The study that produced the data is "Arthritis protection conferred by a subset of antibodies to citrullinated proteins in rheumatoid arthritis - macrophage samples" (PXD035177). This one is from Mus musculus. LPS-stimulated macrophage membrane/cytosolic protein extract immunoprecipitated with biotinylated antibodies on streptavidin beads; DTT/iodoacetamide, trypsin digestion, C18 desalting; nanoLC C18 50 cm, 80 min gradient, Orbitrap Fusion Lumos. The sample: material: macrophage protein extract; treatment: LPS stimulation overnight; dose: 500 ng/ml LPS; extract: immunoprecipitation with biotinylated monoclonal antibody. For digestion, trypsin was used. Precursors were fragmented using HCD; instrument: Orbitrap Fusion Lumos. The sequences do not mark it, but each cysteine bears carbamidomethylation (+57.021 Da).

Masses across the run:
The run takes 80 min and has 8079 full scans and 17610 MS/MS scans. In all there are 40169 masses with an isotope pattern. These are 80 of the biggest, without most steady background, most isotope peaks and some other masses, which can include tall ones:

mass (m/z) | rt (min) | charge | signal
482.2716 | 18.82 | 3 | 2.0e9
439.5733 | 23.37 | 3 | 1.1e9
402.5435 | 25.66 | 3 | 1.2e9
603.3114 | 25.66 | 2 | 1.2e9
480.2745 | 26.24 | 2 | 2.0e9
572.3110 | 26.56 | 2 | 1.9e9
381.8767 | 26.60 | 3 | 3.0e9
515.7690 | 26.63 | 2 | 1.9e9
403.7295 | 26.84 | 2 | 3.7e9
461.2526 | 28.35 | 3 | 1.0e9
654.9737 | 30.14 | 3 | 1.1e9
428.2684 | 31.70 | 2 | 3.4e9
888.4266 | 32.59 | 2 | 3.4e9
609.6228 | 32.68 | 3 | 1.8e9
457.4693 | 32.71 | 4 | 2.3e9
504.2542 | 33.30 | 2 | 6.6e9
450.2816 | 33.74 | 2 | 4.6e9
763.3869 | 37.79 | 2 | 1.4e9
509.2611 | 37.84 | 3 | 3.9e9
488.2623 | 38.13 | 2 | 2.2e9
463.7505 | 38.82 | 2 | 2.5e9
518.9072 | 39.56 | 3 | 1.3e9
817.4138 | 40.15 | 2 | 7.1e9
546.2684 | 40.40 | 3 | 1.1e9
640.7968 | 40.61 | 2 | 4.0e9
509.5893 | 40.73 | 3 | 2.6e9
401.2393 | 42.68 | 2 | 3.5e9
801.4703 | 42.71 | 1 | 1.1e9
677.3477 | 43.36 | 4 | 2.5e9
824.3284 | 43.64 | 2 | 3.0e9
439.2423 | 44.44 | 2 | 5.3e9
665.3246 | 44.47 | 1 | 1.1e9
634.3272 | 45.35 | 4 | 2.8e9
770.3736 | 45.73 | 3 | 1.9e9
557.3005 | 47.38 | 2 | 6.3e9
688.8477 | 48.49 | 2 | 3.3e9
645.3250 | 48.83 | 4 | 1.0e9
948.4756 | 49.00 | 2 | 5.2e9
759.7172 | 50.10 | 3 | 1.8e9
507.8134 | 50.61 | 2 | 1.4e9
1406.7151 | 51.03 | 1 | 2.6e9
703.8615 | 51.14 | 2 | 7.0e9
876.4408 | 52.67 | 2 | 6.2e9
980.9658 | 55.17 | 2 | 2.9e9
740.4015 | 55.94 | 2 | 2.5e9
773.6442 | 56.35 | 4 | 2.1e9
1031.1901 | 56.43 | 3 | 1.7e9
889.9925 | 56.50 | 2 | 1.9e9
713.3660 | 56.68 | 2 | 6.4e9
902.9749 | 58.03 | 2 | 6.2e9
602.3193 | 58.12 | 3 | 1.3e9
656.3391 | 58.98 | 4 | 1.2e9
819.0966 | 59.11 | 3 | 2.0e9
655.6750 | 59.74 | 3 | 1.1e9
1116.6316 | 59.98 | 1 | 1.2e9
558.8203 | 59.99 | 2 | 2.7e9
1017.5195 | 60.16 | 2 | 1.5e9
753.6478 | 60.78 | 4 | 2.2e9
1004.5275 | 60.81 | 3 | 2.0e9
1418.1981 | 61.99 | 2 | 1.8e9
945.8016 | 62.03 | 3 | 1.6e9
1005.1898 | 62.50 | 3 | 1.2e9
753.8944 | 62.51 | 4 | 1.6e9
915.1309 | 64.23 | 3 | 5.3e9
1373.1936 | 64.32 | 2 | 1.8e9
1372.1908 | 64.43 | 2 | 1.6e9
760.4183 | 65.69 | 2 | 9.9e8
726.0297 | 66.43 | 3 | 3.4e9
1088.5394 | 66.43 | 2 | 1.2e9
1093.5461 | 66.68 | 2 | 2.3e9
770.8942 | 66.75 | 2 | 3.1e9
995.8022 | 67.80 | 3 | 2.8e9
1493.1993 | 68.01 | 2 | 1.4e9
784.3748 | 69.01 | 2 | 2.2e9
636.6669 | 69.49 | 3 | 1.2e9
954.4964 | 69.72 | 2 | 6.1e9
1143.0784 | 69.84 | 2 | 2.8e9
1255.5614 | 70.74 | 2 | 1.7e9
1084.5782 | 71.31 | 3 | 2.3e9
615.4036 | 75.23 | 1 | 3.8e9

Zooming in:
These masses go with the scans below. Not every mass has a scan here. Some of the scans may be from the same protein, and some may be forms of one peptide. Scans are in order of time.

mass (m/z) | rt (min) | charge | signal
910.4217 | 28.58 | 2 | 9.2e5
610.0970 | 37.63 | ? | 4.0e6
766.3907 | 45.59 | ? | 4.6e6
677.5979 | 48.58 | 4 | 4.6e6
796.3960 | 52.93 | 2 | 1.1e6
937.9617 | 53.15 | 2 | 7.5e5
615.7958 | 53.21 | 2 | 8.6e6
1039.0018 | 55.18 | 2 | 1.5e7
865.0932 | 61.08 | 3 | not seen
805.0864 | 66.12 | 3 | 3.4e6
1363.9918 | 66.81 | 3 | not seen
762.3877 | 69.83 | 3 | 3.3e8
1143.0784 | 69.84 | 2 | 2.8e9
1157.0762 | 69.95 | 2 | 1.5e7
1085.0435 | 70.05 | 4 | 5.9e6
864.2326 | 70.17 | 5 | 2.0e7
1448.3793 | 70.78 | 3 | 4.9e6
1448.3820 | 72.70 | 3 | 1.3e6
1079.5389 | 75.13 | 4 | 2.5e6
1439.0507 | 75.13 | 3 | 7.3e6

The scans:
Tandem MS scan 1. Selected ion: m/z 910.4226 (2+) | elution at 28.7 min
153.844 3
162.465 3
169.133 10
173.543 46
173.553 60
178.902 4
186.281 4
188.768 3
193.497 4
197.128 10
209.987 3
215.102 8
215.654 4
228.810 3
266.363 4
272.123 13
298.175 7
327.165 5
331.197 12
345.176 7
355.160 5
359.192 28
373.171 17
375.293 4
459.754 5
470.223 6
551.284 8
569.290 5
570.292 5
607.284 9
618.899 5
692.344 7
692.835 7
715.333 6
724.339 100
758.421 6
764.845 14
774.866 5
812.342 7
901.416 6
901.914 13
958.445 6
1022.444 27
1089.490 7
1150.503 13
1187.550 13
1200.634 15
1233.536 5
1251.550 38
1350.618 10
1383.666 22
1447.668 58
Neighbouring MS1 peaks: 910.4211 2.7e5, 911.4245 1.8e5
Best hit: VDGTPVTQGM(+15.99)ETTQPS(+27.99)K
P(correct): 0.40
Alternative assignments: VDGTPVTQGM(+15.99)ETT(+27.99)QPSK 0.25; VDGTPVTQGM(+15.99)ET(+27.99)TQPSK 0.20
From: Ig lambda-1 chain C region (P01843)
Fragment annotation, taking the likeliest candidate: 359.192 (y3), 1022.444 (y9), 1150.503 (y10), 1251.550 (y11), 1350.618 (y12), 1447.668 (y13), 724.339 (y13++), 774.866 (y14++), 215.102 (b2), 272.123 (b3), 373.171 (b4), 470.223 (b5), 569.290 (b6), 570.292 (y5-H2O), 958.445 (y9-CH4SO), 1187.550 (y11-CH4SO), 1233.536 (y11-H2O), 1383.666 (y13-CH4SO), 692.344 (y13-CH4SO++), 715.333 (y13-H2O++), 355.160 (b4-H2O), 551.284 (b6-H2O), 345.176 (a4), 901.416 (parent-H2O++), 901.914 (parent-NH3++), 169.133 (int PV-CO), 197.128 (int PV), 298.175 (int TPV), 327.165 (int TQP)

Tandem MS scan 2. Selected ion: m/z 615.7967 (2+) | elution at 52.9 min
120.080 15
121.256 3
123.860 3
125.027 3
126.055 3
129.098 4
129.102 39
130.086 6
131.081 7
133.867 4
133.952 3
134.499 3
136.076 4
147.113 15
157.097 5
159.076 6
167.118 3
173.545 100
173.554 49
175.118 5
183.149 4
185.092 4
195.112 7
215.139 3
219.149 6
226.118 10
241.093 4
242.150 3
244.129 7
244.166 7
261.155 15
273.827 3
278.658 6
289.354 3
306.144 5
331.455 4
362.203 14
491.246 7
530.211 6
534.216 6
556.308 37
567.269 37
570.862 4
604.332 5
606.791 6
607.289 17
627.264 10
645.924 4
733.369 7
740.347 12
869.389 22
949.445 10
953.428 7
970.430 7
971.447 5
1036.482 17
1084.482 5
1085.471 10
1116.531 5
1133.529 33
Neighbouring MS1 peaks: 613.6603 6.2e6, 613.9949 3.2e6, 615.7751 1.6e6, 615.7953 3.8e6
Best hit: PPSSEELETNK
P(correct): 0.99
Alternative assignments: none close
From: Ig lambda-1 chain C region (P01843)
Fragment annotation: 147.113 (y1), 261.155 (y2), 362.203 (y3), 491.246 (y4), 604.332 (y5), 733.369 (y6), 949.445 (y8), 1036.482 (y9), 1133.529 (y10), 567.269 (y10++), 195.112 (b2), 627.264 (b6), 740.347 (b7), 869.389 (b8), 970.430 (b9), 1084.482 (b10), 129.102 (y1-H2O), 130.086 (y1-NH3), 244.129 (y2-NH3), 167.118 (a2), 606.791 (parent-H2O++), 530.211 (int PSSEE)

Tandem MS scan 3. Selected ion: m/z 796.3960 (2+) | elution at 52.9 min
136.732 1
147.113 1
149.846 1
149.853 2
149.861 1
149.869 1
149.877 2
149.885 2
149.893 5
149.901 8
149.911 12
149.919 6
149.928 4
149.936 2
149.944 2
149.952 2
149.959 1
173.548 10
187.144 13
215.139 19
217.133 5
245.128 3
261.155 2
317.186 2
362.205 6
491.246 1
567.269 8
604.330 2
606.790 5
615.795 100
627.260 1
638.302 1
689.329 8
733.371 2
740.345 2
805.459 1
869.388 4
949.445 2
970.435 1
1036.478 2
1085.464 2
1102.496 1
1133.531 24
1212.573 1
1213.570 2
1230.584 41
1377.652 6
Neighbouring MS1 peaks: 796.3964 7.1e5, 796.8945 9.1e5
Relative to scan 2, the neutral mass is about 361.20 Da heavier. The peaks in common include scan 2's y2, y4, y5, y6, y8, y9, y10 and y10++. Shifted by that mass: scan 2's b8 to 1230.584 (b11 here).
Best hit: TLFPPSSEELETNK
P(correct): 0.99
Alternative assignments: none close
From: Ig lambda-1 chain C region (P01843)
Fragment annotation: 147.113 (y1), 261.155 (y2), 491.246 (y4), 604.330 (y5), 733.371 (y6), 949.445 (y8), 1036.478 (y9), 1133.531 (y10), 567.269 (y10++), 615.795 (y11++), 1377.652 (y12), 689.329 (y12++), 215.139 (b2), 362.205 (b3), 1230.584 (b11), 606.790 (y11-H2O++), 1212.573 (b11-H2O), 187.144 (a2), 217.133 (int FP-CO), 245.128 (int FP), 627.260 (int PPSSEE)

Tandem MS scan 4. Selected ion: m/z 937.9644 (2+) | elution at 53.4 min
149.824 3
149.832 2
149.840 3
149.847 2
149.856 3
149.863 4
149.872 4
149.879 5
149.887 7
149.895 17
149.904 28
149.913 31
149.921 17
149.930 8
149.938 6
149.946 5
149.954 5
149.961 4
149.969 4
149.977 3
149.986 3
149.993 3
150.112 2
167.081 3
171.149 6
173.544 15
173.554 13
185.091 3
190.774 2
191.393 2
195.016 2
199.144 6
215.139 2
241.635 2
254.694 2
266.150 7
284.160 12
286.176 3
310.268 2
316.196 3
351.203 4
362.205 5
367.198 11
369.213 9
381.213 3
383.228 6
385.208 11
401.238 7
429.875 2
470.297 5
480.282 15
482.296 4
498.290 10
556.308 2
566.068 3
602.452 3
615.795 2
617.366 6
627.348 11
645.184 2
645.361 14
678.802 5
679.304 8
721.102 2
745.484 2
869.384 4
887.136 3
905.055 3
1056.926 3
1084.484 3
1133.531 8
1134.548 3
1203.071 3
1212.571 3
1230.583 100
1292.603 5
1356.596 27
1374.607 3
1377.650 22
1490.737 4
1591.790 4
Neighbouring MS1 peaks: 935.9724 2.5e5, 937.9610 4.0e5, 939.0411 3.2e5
Compared with scan 3, the neutral mass is about 283.14 Da heavier. The peaks in common include scan 3's y10, y11++ and y12.
Best hit: PSVTLFPPSSEELETNK
P(correct): 0.90
Alternative assignments: none close
From: Ig lambda-1 chain C region (P01843)
Fragment annotation: 362.205 (y3), 1133.531 (y10), 1230.583 (y11), 615.795 (y11++), 1377.650 (y12), 1490.737 (y13), 1591.790 (y14), 185.091 (b2), 284.160 (b3), 385.208 (b4), 498.290 (b5), 645.361 (b6), 1212.571 (y11-H2O), 167.081 (b2-H2O), 266.150 (b3-H2O), 367.198 (b4-H2O), 480.282 (b5-H2O), 627.348 (b6-H2O), 470.297 (a5), 617.366 (a6), 215.139 (int TL), 401.238 (int SVTL)

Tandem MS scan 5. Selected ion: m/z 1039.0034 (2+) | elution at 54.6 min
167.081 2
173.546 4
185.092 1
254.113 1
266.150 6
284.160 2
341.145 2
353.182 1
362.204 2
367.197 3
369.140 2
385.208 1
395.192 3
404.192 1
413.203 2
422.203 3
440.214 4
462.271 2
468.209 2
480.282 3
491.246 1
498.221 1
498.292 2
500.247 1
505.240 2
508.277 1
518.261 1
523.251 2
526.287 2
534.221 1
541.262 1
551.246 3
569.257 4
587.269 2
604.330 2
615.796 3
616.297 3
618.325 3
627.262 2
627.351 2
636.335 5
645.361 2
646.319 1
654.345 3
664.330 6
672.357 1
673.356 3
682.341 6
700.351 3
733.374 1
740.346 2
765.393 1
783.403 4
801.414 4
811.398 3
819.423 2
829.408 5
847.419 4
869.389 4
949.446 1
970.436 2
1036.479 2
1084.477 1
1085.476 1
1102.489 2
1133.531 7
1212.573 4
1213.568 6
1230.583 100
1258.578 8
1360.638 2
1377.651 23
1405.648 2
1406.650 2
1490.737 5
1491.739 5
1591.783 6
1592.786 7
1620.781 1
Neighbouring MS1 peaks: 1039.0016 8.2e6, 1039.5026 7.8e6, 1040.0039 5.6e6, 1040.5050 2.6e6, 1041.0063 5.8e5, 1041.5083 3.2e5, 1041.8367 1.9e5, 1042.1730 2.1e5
Relative to scan 4, the neutral mass is about 202.08 Da heavier. The peaks in common include that scan's y3, y10, y11, y11++, y12, y13 and y14.
Best hit: SSPS(+27.99)VTLFPPSSEELETNK
P(correct): 0.60
Alternative assignments: (+27.99)-SSPSVTLFPPSSEELETNK 0.10; SS(+27.99)PSVTLFPPSSEELETNK 0.10; S(+27.99)SPSVTLFPPSSEELETNK 0.10
From: Ig lambda-1 chain C region (P01843)
Fragment annotation, taking the likeliest candidate: 362.204 (y3), 491.246 (y4), 604.330 (y5), 733.374 (y6), 949.446 (y8), 1036.479 (y9), 1133.531 (y10), 1230.583 (y11), 615.796 (y11++), 1377.651 (y12), 1490.737 (y13), 1591.783 (y14), 587.269 (b6), 700.351 (b7), 847.419 (b8), 1212.573 (y11-H2O), 1213.568 (y11-NH3), 1360.638 (y12-NH3), 254.113 (b3-H2O), 369.140 (b4-H2O), 468.209 (b5-H2O), 569.257 (b6-H2O), 682.341 (b7-H2O), 829.408 (b8-H2O), 672.357 (a7), 819.423 (a8), 167.081 (int SP-H2O), 185.092 (int SP), 413.203 (int PS(+27.99)VT), 498.221 (int PPSSE), 526.287 (int PS(+27.99)VTL), 627.262 (int PPSSEE), 673.356 (int PS(+27.99)VTLF), 616.297 (y11++ isotope), 1491.739 (y13 isotope), 1592.786 (y14 isotope)

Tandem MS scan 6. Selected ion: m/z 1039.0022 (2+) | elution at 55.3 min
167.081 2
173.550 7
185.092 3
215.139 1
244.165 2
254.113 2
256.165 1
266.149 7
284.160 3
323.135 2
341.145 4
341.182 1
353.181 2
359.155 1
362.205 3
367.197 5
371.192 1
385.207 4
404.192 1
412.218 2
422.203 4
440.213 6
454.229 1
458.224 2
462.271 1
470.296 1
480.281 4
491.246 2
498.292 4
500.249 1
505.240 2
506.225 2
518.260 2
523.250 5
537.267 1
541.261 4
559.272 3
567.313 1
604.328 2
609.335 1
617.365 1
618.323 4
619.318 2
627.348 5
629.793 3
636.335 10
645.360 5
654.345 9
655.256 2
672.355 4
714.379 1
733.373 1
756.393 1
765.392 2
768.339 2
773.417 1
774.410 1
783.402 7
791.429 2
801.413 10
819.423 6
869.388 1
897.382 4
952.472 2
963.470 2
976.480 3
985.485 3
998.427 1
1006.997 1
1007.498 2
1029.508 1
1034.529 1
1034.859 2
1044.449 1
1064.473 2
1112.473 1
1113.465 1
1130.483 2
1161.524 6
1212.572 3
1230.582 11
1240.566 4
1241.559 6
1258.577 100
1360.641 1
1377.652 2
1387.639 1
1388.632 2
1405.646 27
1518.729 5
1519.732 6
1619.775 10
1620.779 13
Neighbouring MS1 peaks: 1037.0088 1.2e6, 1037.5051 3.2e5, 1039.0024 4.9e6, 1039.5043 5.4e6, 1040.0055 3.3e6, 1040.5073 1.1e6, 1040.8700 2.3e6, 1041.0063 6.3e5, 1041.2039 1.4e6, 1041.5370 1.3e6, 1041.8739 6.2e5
Best hit: SSPSVTLFPPSS(+27.99)EELETNK
P(correct): 0.45
Alternative assignments: SSPSVTLFPPS(+27.99)SEELETNK 0.45
From: Ig lambda-1 chain C region (P01843)
Fragment annotation, taking the likeliest candidate: 362.205 (y3), 491.246 (y4), 604.328 (y5), 733.373 (y6), 1064.473 (y9), 1161.524 (y10), 1258.577 (y11), 629.793 (y11++), 1405.646 (y12), 1518.729 (y13), 1619.775 (y14), 359.155 (b4), 458.224 (b5), 559.272 (b6), 672.355 (b7), 819.423 (b8), 1240.566 (y11-H2O), 1241.559 (y11-NH3), 1387.639 (y12-H2O), 254.113 (b3-H2O), 341.145 (b4-H2O), 440.213 (b5-H2O), 541.261 (b6-H2O), 654.345 (b7-H2O), 801.413 (b8-H2O), 791.429 (a8), 167.081 (int SP-H2O), 185.092 (int SP), 215.139 (int TL), 266.149 (int PSV-H2O), 284.160 (int PSV), 371.192 (int SPSV), 385.207 (int PSVT), 498.292 (int PSVTL), 645.360 (int PSVTLF), 655.256 (int PPSS(+27.99)EE), 1388.632 (y12-H2O isotope), 1519.732 (y13 isotope), 1620.779 (y14 isotope)

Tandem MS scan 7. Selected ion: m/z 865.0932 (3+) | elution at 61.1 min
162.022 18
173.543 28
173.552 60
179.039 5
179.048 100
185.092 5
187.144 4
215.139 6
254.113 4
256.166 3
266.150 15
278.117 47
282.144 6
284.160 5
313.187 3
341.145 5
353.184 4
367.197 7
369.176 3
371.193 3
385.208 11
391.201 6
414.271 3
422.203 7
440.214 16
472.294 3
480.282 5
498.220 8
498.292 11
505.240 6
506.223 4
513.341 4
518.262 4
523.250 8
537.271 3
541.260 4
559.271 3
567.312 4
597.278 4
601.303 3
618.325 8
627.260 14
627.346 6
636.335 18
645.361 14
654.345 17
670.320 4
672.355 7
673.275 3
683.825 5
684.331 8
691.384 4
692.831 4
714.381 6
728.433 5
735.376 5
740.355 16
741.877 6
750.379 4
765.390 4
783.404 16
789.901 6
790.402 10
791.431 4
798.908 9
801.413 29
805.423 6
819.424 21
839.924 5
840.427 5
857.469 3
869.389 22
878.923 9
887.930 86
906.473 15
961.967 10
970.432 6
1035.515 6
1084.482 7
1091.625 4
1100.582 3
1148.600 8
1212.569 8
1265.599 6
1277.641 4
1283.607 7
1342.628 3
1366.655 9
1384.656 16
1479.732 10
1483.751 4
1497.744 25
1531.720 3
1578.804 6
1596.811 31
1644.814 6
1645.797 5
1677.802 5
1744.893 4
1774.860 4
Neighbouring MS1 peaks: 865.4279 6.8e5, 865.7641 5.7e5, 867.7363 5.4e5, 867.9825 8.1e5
Best hit: SSPSVTLFPPSSEELETNKATLVC
P(correct): 0.99
Alternative assignments: none close
From: Ig lambda-1 chain C region (P01843)
Fragment annotation: 179.048 (y1), 278.117 (y2), 391.201 (y3), 691.384 (y6), 805.423 (y7), 906.473 (y8), 1035.515 (y9), 518.262 (y9++), 1148.600 (y10), 1277.641 (y11), 1677.802 (y15), 1774.860 (y16), 887.930 (y16++), 559.271 (b6), 672.355 (b7), 819.424 (b8), 878.923 (y16-H2O++), 254.113 (b3-H2O), 341.145 (b4-H2O), 440.214 (b5-H2O), 541.260 (b6-H2O), 654.345 (b7-H2O), 801.413 (b8-H2O), 791.431 (a8), 266.150 (int PSV-H2O), 282.144 (int PPS), 284.160 (int PSV), 369.176 (int PPSS), 371.193 (int SPSV), 385.208 (int PSVT), 414.271 (int KATL), 498.220 (int PPSSE), 498.292 (int PSVTL), 627.260 (int PPSSEE), 645.361 (int PSVTLF)

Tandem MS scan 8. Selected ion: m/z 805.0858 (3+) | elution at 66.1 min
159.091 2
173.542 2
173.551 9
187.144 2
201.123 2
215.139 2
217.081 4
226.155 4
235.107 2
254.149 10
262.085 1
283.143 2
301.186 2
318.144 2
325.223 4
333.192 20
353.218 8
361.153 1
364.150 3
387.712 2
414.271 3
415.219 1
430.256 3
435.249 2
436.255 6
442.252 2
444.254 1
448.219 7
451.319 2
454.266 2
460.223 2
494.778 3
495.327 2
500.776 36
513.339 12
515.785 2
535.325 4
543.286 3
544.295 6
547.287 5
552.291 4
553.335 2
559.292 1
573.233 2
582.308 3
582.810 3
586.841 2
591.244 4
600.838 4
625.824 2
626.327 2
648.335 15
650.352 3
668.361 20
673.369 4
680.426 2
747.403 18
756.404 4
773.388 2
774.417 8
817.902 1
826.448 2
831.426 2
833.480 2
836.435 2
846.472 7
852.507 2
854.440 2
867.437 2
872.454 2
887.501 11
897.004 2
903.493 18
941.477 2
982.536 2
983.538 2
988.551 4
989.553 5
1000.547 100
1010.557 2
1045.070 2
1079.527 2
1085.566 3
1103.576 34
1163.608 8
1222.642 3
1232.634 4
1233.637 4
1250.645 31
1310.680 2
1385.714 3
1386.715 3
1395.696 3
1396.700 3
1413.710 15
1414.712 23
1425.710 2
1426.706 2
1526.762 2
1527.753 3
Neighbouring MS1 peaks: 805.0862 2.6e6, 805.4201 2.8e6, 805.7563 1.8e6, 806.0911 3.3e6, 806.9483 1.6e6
Best hit: KATLVCTITDFYPGVVTVDWK
P(correct): 0.99
Alternative assignments: none close
From: Ig lambda-1 chain C region (P01843)
Fragment annotation: 333.192 (y2), 448.219 (y3), 547.287 (y4), 648.335 (y5), 747.403 (y6), 846.472 (y7), 903.493 (y8), 1000.547 (y9), 500.776 (y9++), 1163.608 (y10), 582.308 (y10++), 1310.680 (y11), 1425.710 (y12), 1526.762 (y13), 301.186 (b3), 414.271 (b4), 513.339 (b5), 673.369 (b6), 774.417 (b7), 387.712 (b7++), 887.501 (b8), 444.254 (b8++), 988.551 (b9), 494.778 (b9++), 1103.576 (b10), 552.291 (b10++), 1250.645 (b11), 625.824 (b11++), 1413.710 (b12), 982.536 (y9-H2O), 495.327 (b5-H2O), 756.404 (b7-H2O), 435.249 (b8-H2O++), 1085.566 (b10-H2O), 543.286 (b10-H2O++), 1232.634 (b11-H2O), 1395.696 (b12-H2O), 1222.642 (a11), 1385.714 (a12), 187.144 (int TL-CO), 201.123 (int VT), 215.139 (int TL), 217.081 (int TD), 254.149 (int PGV), 262.085 (int CT), 318.144 (int YPG), 353.218 (int PGVV), 361.153 (int VCT), 364.150 (int TDF), 415.219 (int VTVD), 454.266 (int PGVVT), 553.335 (int PGVVTV), 159.091 (immonium W), 582.810 (y10++ isotope), 626.327 (b11++ isotope), 983.538 (y9-H2O isotope), 1233.637 (b11-H2O isotope), 1386.715 (a12 isotope), 1396.700 (b12-H2O isotope), 1414.712 (b12 isotope), 1426.706 (y12 isotope)

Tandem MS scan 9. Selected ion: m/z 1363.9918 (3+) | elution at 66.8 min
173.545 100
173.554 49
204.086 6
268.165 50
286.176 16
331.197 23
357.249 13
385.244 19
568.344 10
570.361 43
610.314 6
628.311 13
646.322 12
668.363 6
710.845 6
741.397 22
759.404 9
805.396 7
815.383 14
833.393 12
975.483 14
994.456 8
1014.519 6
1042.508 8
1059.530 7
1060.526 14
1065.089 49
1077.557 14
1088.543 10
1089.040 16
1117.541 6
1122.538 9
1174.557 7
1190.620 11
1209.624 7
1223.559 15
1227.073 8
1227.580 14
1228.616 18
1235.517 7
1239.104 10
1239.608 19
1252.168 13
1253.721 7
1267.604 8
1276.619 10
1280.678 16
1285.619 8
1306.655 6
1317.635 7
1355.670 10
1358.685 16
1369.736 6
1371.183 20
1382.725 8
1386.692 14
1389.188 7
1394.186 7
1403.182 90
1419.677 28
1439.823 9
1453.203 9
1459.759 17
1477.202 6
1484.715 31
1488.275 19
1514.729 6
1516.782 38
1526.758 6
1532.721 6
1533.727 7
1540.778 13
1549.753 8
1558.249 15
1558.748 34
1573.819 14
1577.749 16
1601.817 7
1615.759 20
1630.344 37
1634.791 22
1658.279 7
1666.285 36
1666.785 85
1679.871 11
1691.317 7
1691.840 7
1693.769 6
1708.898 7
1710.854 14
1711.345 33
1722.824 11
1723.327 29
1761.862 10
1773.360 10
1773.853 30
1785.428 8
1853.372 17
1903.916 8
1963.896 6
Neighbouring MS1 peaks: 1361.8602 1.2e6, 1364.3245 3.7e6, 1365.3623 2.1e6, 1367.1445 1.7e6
Best hit: ATLVCTITDFYPGVVTVDW(+31.99)KVDGTPVTQGM(+15.99)ETTQPSK
P(correct): 0.35
Alternative assignments: none close
From: Ig lambda-1 chain C region (P01843), if the peptide is right
Fragment annotation: 331.197 (y3), 994.456 (y9), 1223.559 (y11), 1419.677 (y13), 1577.749 (y15), 1227.073 (y22++), 1276.619 (y23++), 1403.182 (y26++), 1558.249 (y28++), 1615.759 (y29++), 1666.285 (y30++), 1722.824 (y31++), 1773.360 (y32++), 1853.372 (y33++), 286.176 (b3), 385.244 (b4), 646.322 (b6), 759.404 (b7), 975.483 (b9), 1122.538 (b10), 1285.619 (b11), 1484.715 (b27++), 1355.670 (y13-CH4SO), 1773.853 (y17-H2O), 1317.635 (y24-NH3++), 1371.183 (y26-CH4SO++), 1394.186 (y26-H2O++), 1549.753 (y28-NH3++), 268.165 (b3-H2O), 628.311 (b6-H2O), 741.397 (b7-H2O), 1267.604 (b11-H2O), 1963.896 (b36-NH3++), 357.249 (a4), 1227.580 (y22++ isotope), 1558.748 (y28++ isotope), 1666.785 (y30++ isotope), 1723.327 (y31++ isotope)

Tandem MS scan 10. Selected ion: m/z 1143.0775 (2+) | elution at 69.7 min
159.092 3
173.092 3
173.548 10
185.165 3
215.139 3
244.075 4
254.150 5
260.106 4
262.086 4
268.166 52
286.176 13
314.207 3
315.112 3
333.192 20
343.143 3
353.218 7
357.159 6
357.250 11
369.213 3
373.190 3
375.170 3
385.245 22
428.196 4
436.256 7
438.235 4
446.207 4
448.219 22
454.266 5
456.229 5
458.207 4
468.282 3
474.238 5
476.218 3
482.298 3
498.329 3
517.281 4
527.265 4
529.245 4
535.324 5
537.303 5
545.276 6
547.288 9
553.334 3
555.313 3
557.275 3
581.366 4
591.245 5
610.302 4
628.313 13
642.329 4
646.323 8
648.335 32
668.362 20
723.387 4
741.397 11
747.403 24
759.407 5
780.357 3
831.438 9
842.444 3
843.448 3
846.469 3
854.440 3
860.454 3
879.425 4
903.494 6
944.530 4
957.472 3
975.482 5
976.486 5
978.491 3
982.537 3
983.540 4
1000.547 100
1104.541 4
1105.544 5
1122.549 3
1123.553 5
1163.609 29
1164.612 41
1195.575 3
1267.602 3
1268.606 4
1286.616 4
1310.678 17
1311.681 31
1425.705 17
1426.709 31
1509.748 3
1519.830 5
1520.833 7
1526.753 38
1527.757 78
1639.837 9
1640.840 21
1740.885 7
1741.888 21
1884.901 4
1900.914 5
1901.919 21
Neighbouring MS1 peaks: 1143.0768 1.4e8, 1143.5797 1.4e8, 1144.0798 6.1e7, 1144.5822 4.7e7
Relative to scan 8, the neutral mass is about 128.10 Da lighter. Shared peaks include scan 8's y6, y7, y8, y9, y10, y11, y12 and y13. Shifted by that mass: that scan's b3 to 173.092 (b2 here), b4 to 286.176 (b3 here), b5 to 385.245 (b4 here), b6 to 545.276 (b5 here), b7 to 646.323 (b6 here).
Best hit: ATLVCTITDFYPGVVTVDWK
P(correct): 0.99
Alternative assignments: none close
From: Ig lambda-1 chain C region (P01843)
Fragment annotation: 333.192 (y2), 448.219 (y3), 547.288 (y4), 648.335 (y5), 747.403 (y6), 846.469 (y7), 903.494 (y8), 1000.547 (y9), 1163.609 (y10), 1310.678 (y11), 1425.705 (y12), 1526.753 (y13), 1639.837 (y14), 1740.885 (y15), 1900.914 (y16), 173.092 (b2), 286.176 (b3), 385.245 (b4), 545.276 (b5), 646.323 (b6), 759.407 (b7), 860.454 (b8), 975.482 (b9), 1122.549 (b10), 982.537 (y9-H2O), 268.166 (b3-H2O), 527.265 (b5-H2O), 628.313 (b6-H2O), 741.397 (b7-H2O), 842.444 (b8-H2O), 957.472 (b9-H2O), 1104.541 (b10-H2O), 1267.602 (b11-H2O), 357.250 (a4), 517.281 (a5), 215.139 (int TL), 244.075 (int CT-H2O), 254.150 (int PGV), 260.106 (int VC), 262.086 (int CT), 314.207 (int TLV), 353.218 (int PGVV), 357.159 (int CTI-H2O), 373.190 (int LVC), 375.170 (int CTI), 454.266 (int PGVVT), 474.238 (int TLVC), 476.218 (int CTIT), 553.334 (int PGVVTV), 159.092 (immonium W), 843.448 (b8-H2O isotope), 976.486 (b9 isotope), 983.540 (y9-H2O isotope), 1105.544 (b10-H2O isotope), 1164.612 (y10 isotope)

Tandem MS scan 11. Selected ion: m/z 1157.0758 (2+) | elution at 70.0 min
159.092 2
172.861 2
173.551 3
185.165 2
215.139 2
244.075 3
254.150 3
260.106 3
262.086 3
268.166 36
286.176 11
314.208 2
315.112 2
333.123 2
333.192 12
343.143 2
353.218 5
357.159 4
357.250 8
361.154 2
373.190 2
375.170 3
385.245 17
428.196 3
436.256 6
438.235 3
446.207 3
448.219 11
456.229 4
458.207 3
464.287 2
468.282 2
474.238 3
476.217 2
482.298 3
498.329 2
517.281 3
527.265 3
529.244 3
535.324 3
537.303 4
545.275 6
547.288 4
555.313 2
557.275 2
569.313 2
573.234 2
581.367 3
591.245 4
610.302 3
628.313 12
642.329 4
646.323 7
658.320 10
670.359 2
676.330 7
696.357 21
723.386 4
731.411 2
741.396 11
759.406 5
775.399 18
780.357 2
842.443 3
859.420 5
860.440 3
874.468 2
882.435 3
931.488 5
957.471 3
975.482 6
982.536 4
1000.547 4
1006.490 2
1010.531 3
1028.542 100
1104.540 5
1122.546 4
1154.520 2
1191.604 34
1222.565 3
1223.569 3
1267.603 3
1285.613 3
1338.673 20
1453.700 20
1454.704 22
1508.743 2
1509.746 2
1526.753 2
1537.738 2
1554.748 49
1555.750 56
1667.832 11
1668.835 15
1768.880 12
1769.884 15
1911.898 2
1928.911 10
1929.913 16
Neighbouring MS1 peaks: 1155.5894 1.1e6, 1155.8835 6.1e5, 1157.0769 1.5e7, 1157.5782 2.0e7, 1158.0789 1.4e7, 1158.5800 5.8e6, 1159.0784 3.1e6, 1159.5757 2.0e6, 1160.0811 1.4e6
Against scan 10, this peptide measures about 28.00 Da heavier. Recurring here: that scan's b5, b6, b7, b9, b10, y2, y3 and y4. Shifted by that mass: scan 10's y5 to 676.330, y6 to 775.399, y7 to 874.468, y8 to 931.488, y9 to 1028.542.
Best hit: ATLVCTITDFYPGVVT(+27.99)VDWK
P(correct): 0.90
Alternative assignments: none close
From: Ig lambda-1 chain C region (P01843)
Fragment annotation: 333.192 (y2), 448.219 (y3), 547.288 (y4), 676.330 (y5), 775.399 (y6), 874.468 (y7), 931.488 (y8), 1028.542 (y9), 1191.604 (y10), 1338.673 (y11), 1453.700 (y12), 1554.748 (y13), 1667.832 (y14), 1768.880 (y15), 1928.911 (y16), 286.176 (b3), 385.245 (b4), 545.275 (b5), 646.323 (b6), 759.406 (b7), 975.482 (b9), 1122.546 (b10), 1285.613 (b11), 658.320 (y5-H2O), 1010.531 (y9-H2O), 1911.898 (y16-NH3), 268.166 (b3-H2O), 527.265 (b5-H2O), 628.313 (b6-H2O), 741.396 (b7-H2O), 842.443 (b8-H2O), 957.471 (b9-H2O), 1104.540 (b10-H2O), 1267.603 (b11-H2O), 357.250 (a4), 517.281 (a5), 731.411 (a7), 215.139 (int TL), 244.075 (int CT-H2O), 254.150 (int PGV), 260.106 (int VC), 262.086 (int CT), 314.208 (int TLV), 343.143 (int VCT-H2O), 353.218 (int PGVV), 357.159 (int CTI-H2O), 361.154 (int VCT), 373.190 (int LVC), 375.170 (int CTI), 474.238 (int TLVC), 476.217 (int CTIT), 159.092 (immonium W), 1454.704 (y12 isotope), 1555.750 (y13 isotope), 1668.835 (y14 isotope), 1769.884 (y15 isotope), 1929.913 (y16 isotope)

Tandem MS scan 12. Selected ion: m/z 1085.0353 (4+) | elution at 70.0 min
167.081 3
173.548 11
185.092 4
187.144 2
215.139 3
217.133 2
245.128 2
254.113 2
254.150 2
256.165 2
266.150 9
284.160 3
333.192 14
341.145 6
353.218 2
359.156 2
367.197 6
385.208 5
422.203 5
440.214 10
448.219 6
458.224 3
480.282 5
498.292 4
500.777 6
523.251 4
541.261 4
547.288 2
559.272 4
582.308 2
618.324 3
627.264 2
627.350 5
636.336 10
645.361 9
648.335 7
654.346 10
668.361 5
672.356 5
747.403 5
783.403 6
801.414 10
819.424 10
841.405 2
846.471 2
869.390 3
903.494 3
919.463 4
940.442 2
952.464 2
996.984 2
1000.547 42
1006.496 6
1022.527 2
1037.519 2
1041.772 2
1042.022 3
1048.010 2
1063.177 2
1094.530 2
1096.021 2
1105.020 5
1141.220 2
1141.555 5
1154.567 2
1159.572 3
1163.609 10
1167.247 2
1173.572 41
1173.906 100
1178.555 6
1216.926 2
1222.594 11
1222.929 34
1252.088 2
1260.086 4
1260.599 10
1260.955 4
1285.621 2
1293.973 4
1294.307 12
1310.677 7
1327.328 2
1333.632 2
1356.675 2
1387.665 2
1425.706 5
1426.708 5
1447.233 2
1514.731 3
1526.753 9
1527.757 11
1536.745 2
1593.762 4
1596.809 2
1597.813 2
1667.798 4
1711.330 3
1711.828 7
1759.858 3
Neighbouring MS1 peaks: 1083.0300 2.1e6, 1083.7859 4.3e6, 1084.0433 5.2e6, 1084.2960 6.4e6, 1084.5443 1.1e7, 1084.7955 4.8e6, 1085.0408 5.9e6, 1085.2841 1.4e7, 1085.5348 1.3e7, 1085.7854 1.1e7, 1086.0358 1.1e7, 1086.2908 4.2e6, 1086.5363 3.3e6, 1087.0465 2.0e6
Best hit: SSPSVTLFPPSSEELETNKATLVCTITDFYPGVVTVDWK plus a sodium ion in place of a proton (+21.982 Da), site not determined
P(correct): 0.40
Alternative assignments: none close
From: Ig lambda-1 chain C region (P01843), if the peptide is right
Fragment annotation: 333.192 (y2), 448.219 (y3), 547.288 (y4), 648.335 (y5), 747.403 (y6), 846.471 (y7), 903.494 (y8), 1000.547 (y9), 500.777 (y9++), 1163.609 (y10), 582.308 (y10++), 1310.677 (y11), 1425.706 (y12), 1526.753 (y13), 1711.330 (y30++), 1141.220 (y30+++), 1759.858 (y31++), 1173.572 (y31+++), 1222.594 (y32+++), 1293.973 (y34+++), 359.156 (b4), 458.224 (b5), 559.272 (b6), 672.356 (b7), 819.424 (b8), 254.113 (b3-H2O), 341.145 (b4-H2O), 440.214 (b5-H2O), 541.261 (b6-H2O), 654.346 (b7-H2O), 801.414 (b8-H2O), 254.150 (int PGV), 256.165 (int GVV), 266.150 (int PSV-H2O), 284.160 (int PSV), 353.218 (int PGVV), 385.208 (int PSVT), 498.292 (int PSVTL), 645.361 (int PSVTLF), 1141.555 (y30+++ isotope), 1173.906 (y31+++ isotope), 1222.929 (y32+++ isotope), 1294.307 (y34+++ isotope), 1426.708 (y12 isotope), 1527.757 (y13 isotope), 1711.828 (y30++ isotope)

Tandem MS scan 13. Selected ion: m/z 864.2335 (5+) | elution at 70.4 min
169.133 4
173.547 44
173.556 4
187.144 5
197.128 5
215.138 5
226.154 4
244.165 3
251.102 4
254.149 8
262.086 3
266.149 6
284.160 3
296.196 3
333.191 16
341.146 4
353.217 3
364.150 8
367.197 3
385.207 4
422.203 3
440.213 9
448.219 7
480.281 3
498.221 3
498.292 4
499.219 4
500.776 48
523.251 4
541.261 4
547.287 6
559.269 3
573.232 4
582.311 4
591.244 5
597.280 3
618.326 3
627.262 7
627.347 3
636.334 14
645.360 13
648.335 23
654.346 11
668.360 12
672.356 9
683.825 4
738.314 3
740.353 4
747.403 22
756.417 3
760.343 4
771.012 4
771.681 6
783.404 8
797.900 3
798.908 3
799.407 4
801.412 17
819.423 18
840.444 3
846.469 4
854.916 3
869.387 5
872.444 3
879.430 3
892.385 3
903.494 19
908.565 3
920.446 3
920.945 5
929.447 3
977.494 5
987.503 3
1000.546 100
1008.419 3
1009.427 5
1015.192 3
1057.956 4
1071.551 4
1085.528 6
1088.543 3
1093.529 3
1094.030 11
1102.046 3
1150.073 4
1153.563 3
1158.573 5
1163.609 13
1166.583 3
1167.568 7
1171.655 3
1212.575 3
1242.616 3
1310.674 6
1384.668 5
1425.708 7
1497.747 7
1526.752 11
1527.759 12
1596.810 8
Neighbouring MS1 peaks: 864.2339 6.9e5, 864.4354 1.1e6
Best hit: SSPSVTLFPPSSEELETNKATLVCTITDFYPGVVTVDWK at M+2
P(correct): 0.90
Alternative assignments: none close
From: Ig lambda-1 chain C region (P01843)
Fragment annotation: 333.191 (y2), 448.219 (y3), 547.287 (y4), 648.335 (y5), 747.403 (y6), 846.469 (y7), 903.494 (y8), 1000.546 (y9), 500.776 (y9++), 1163.609 (y10), 582.311 (y10++), 1310.674 (y11), 1425.708 (y12), 1526.752 (y13), 559.269 (b6), 672.356 (b7), 819.423 (b8), 1102.046 (b21++), 1158.573 (b22++), 341.146 (b4-H2O), 440.213 (b5-H2O), 541.261 (b6-H2O), 654.346 (b7-H2O), 801.412 (b8-H2O), 1093.529 (b21-NH3++), 1150.073 (b22-NH3++), 187.144 (int TL-CO), 197.128 (int TL-H2O), 215.138 (int TL), 254.149 (int PGV), 262.086 (int CT), 266.149 (int PSV-H2O), 284.160 (int PSV), 353.217 (int PGVV), 364.150 (int TDF), 385.207 (int PSVT), 498.221 (int PPSSE), 498.292 (int PSVTL), 627.262 (int PPSSEE), 645.360 (int PSVTLF), 1094.030 (b21-NH3++ isotope), 1527.759 (y13 isotope)

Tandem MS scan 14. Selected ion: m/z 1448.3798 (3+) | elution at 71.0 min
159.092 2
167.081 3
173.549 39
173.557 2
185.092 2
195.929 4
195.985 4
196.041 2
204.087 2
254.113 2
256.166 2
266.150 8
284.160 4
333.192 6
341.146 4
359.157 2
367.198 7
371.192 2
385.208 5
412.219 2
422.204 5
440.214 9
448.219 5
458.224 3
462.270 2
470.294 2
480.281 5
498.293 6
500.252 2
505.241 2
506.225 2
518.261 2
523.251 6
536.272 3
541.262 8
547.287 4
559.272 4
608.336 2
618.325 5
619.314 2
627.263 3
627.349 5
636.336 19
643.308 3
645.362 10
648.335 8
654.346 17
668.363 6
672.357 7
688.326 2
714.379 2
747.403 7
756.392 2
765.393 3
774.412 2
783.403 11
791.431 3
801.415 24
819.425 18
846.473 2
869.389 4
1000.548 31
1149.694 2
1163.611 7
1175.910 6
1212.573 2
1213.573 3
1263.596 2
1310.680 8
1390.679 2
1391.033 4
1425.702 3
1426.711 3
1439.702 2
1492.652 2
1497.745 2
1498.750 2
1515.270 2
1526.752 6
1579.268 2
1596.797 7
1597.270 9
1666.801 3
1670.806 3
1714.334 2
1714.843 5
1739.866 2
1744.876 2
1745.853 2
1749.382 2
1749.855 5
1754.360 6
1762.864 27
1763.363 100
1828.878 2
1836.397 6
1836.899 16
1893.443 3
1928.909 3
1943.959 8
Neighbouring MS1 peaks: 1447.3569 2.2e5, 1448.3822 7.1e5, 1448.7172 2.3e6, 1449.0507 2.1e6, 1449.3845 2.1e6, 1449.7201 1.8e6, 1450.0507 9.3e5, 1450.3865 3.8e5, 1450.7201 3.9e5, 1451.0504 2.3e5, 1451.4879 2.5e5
Best hit: SSPSVTLFPPSSEELETNKATLVCT(+27.99)ITDFYPGVVTVDWK
P(correct): 0.25
Alternative assignments: none close
From: Ig lambda-1 chain C region (P01843), if the peptide is right
Fragment annotation: 333.192 (y2), 448.219 (y3), 547.287 (y4), 648.335 (y5), 747.403 (y6), 846.473 (y7), 1000.548 (y9), 1163.611 (y10), 1310.680 (y11), 1425.702 (y12), 1526.752 (y13), 1928.909 (y16), 1714.334 (y30++), 1762.864 (y31++), 1836.397 (y32++), 359.157 (b4), 458.224 (b5), 559.272 (b6), 672.357 (b7), 819.425 (b8), 1754.360 (y31-NH3++), 254.113 (b3-H2O), 341.146 (b4-H2O), 440.214 (b5-H2O), 541.262 (b6-H2O), 654.346 (b7-H2O), 801.415 (b8-H2O), 791.431 (a8), 256.166 (int GVV), 266.150 (int PSV-H2O), 284.160 (int PSV), 371.192 (int SPSV), 385.208 (int PSVT), 498.293 (int PSVTL), 627.263 (int PPSSEE), 645.362 (int PSVTLF), 159.092 (immonium W), 1426.711 (y12 isotope), 1714.843 (y30++ isotope), 1763.363 (y31++ isotope), 1836.899 (y32++ isotope)

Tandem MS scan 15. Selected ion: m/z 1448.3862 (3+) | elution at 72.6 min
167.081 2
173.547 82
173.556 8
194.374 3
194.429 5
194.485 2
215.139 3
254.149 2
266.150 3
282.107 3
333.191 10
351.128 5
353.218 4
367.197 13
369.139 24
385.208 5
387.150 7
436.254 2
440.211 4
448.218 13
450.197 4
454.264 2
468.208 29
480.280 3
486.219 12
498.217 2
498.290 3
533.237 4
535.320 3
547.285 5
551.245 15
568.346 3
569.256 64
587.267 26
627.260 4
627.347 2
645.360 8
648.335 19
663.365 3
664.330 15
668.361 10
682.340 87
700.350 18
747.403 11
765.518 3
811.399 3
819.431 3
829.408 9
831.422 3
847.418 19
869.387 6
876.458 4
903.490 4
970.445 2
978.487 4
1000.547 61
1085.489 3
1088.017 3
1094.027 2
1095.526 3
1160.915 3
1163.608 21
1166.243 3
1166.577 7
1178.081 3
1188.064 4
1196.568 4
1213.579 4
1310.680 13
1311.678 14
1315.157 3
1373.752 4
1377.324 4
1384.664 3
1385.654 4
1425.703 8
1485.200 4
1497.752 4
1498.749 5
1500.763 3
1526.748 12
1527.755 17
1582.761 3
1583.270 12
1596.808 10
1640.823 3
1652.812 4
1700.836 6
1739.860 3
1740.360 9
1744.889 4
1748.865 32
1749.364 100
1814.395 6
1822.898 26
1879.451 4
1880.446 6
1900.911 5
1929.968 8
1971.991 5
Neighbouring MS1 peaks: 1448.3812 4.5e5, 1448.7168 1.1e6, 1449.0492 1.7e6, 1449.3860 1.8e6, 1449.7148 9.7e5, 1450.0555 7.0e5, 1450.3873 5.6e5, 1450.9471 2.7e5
Best hit: (+27.99)-SSPSVTLFPPSSEELETNKATLVCTITDFYPGVVTVDWK
P(correct): 0.30
Alternative assignments: S(+27.99)SPSVTLFPPSSEELETNKATLVCTITDFYPGVVTVDWK 0.05; SS(+27.99)PSVTLFPPSSEELETNKATLVCTITDFYPGVVTVDWK 0.05
From: Ig lambda-1 chain C region (P01843), if the peptide is right
Fragment annotation, taking the likeliest candidate: 333.191 (y2), 448.218 (y3), 547.285 (y4), 648.335 (y5), 747.403 (y6), 903.490 (y8), 1000.547 (y9), 1163.608 (y10), 1310.680 (y11), 1425.703 (y12), 1526.748 (y13), 1900.911 (y16), 1748.865 (y31++), 387.150 (b4), 486.219 (b5), 587.267 (b6), 700.350 (b7), 847.418 (b8), 1739.860 (y31-H2O++), 282.107 (b3-H2O), 369.139 (b4-H2O), 468.208 (b5-H2O), 569.256 (b6-H2O), 682.340 (b7-H2O), 829.408 (b8-H2O), 215.139 (int TL), 254.149 (int PGV), 353.218 (int PGVV), 385.208 (int PSVT), 454.264 (int PGVVT), 498.217 (int PPSSE), 498.290 (int PSVTL), 627.260 (int PPSSEE), 645.360 (int PSVTLF), 1311.678 (y11 isotope), 1527.755 (y13 isotope), 1740.360 (y31-H2O++ isotope), 1749.364 (y31++ isotope)

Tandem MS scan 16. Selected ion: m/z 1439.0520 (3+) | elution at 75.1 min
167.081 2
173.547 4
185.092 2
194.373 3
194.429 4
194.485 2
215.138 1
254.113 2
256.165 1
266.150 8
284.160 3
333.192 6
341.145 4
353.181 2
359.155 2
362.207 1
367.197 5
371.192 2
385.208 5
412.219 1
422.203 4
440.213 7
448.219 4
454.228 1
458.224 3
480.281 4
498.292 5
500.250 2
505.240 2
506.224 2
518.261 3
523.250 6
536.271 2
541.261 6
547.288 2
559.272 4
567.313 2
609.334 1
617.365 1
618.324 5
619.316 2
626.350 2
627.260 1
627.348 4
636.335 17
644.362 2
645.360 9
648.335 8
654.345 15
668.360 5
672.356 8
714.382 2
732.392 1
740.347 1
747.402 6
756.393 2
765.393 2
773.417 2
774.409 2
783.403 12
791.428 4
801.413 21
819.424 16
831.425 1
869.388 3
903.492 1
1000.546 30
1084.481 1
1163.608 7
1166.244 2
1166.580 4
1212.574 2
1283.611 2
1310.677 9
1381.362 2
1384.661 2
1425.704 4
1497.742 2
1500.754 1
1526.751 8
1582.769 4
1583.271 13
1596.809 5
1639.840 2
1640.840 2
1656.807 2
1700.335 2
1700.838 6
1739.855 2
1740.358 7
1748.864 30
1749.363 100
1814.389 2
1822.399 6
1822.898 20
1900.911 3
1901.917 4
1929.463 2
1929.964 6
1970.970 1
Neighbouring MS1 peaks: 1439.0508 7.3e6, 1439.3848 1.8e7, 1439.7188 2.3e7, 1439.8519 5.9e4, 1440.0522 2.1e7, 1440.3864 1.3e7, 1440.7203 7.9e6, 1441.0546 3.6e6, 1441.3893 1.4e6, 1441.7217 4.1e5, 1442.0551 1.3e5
Against scan 7, this peptide measures about 1721.88 Da heavier. Shared peaks include that scan's b6, b7 and b8. Moved by the same mass, divided by the ion's charge: that scan's y1 to 1900.911 (y16 here), y16++ to 1748.864 (y31++ here).
Best hit: SSPSVTLFPPSSEELETNKATLVCTITDFYPGVVTVDWK
P(correct): 0.98
Alternative assignments: none close
From: Ig lambda-1 chain C region (P01843)
Fragment annotation: 333.192 (y2), 448.219 (y3), 547.288 (y4), 648.335 (y5), 747.402 (y6), 903.492 (y8), 1000.546 (y9), 1163.608 (y10), 1310.677 (y11), 1425.704 (y12), 1526.751 (y13), 1639.840 (y14), 1900.911 (y16), 1700.335 (y30++), 1748.864 (y31++), 1822.399 (y32++), 1929.463 (y34++), 359.155 (b4), 458.224 (b5), 559.272 (b6), 672.356 (b7), 819.424 (b8), 1739.855 (y31-H2O++), 1740.358 (y31-NH3++), 254.113 (b3-H2O), 341.145 (b4-H2O), 440.213 (b5-H2O), 541.261 (b6-H2O), 654.345 (b7-H2O), 801.413 (b8-H2O), 644.362 (a7), 791.428 (a8), 256.165 (int GVV), 266.150 (int PSV-H2O), 284.160 (int PSV), 362.207 (int TLF), 371.192 (int SPSV), 385.208 (int PSVT), 498.292 (int PSVTL), 627.260 (int PPSSEE), 645.360 (int PSVTLF), 1640.840 (y14 isotope), 1700.838 (y30++ isotope), 1749.363 (y31++ isotope), 1822.898 (y32++ isotope), 1901.917 (y16 isotope), 1929.964 (y34++ isotope)

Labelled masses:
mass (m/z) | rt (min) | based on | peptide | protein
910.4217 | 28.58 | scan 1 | VDGTPVTQGM(+15.99)ETTQPS(+27.99)K (site uncertain) | Ig lambda-1 chain C region (P01843)
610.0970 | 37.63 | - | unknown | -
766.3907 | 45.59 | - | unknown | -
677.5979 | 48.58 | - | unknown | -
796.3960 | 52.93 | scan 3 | TLFPPSSEELETNK | Ig lambda-1 chain C region (P01843)
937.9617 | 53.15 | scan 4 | PSVTLFPPSSEELETNK | Ig lambda-1 chain C region (P01843)
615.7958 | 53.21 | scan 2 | PPSSEELETNK | Ig lambda-1 chain C region (P01843)
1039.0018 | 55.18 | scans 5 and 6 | SSPS(+27.99)VTLFPPSSEELETNK (site uncertain) | Ig lambda-1 chain C region (P01843)
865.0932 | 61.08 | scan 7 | SSPSVTLFPPSSEELETNKATLVC | Ig lambda-1 chain C region (P01843)
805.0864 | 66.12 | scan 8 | KATLVCTITDFYPGVVTVDWK | Ig lambda-1 chain C region (P01843)
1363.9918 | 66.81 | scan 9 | ATLVCTITDFYPGVVTVDW(+31.99)KVDGTPVTQGM(+15.99)ETTQPSK (only a guess) | Ig lambda-1 chain C region (P01843), if the peptide is right
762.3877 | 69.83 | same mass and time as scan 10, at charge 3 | ATLVCTITDFYPGVVTVDWK | Ig lambda-1 chain C region (P01843)
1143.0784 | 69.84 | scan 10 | ATLVCTITDFYPGVVTVDWK | Ig lambda-1 chain C region (P01843)
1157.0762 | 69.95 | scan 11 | ATLVCTITDFYPGVVT(+27.99)VDWK | Ig lambda-1 chain C region (P01843)
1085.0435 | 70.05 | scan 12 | SSPSVTLFPPSSEELETNKATLVCTITDFYPGVVTVDWK, carrying a sodium ion in place of a proton (+21.982 Da) at an undetermined site (only a guess) | Ig lambda-1 chain C region (P01843), if the peptide is right
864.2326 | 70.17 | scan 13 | SSPSVTLFPPSSEELETNKATLVCTITDFYPGVVTVDWK at M+2 | Ig lambda-1 chain C region (P01843)
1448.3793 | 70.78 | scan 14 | SSPSVTLFPPSSEELETNKATLVCT(+27.99)ITDFYPGVVTVDWK (only a guess) | Ig lambda-1 chain C region (P01843), if the peptide is right
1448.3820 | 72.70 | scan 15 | (+27.99)-SSPSVTLFPPSSEELETNKATLVCTITDFYPGVVTVDWK (only a guess) | Ig lambda-1 chain C region (P01843), if the peptide is right
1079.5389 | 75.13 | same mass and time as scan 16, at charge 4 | SSPSVTLFPPSSEELETNKATLVCTITDFYPGVVTVDWK | Ig lambda-1 chain C region (P01843)
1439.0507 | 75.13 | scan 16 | SSPSVTLFPPSSEELETNKATLVCTITDFYPGVVTVDWK | Ig lambda-1 chain C region (P01843)

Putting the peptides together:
- Scans 1, 2, 3, 4, 5, 6, 7, 8, 10, 11, 13 and 16: 9 peptides of Ig lambda-1 chain C region (P01843). These scans cover residues 4-59 of its 105 residues. Scans 9, 12, 14 and 15 may belong here too.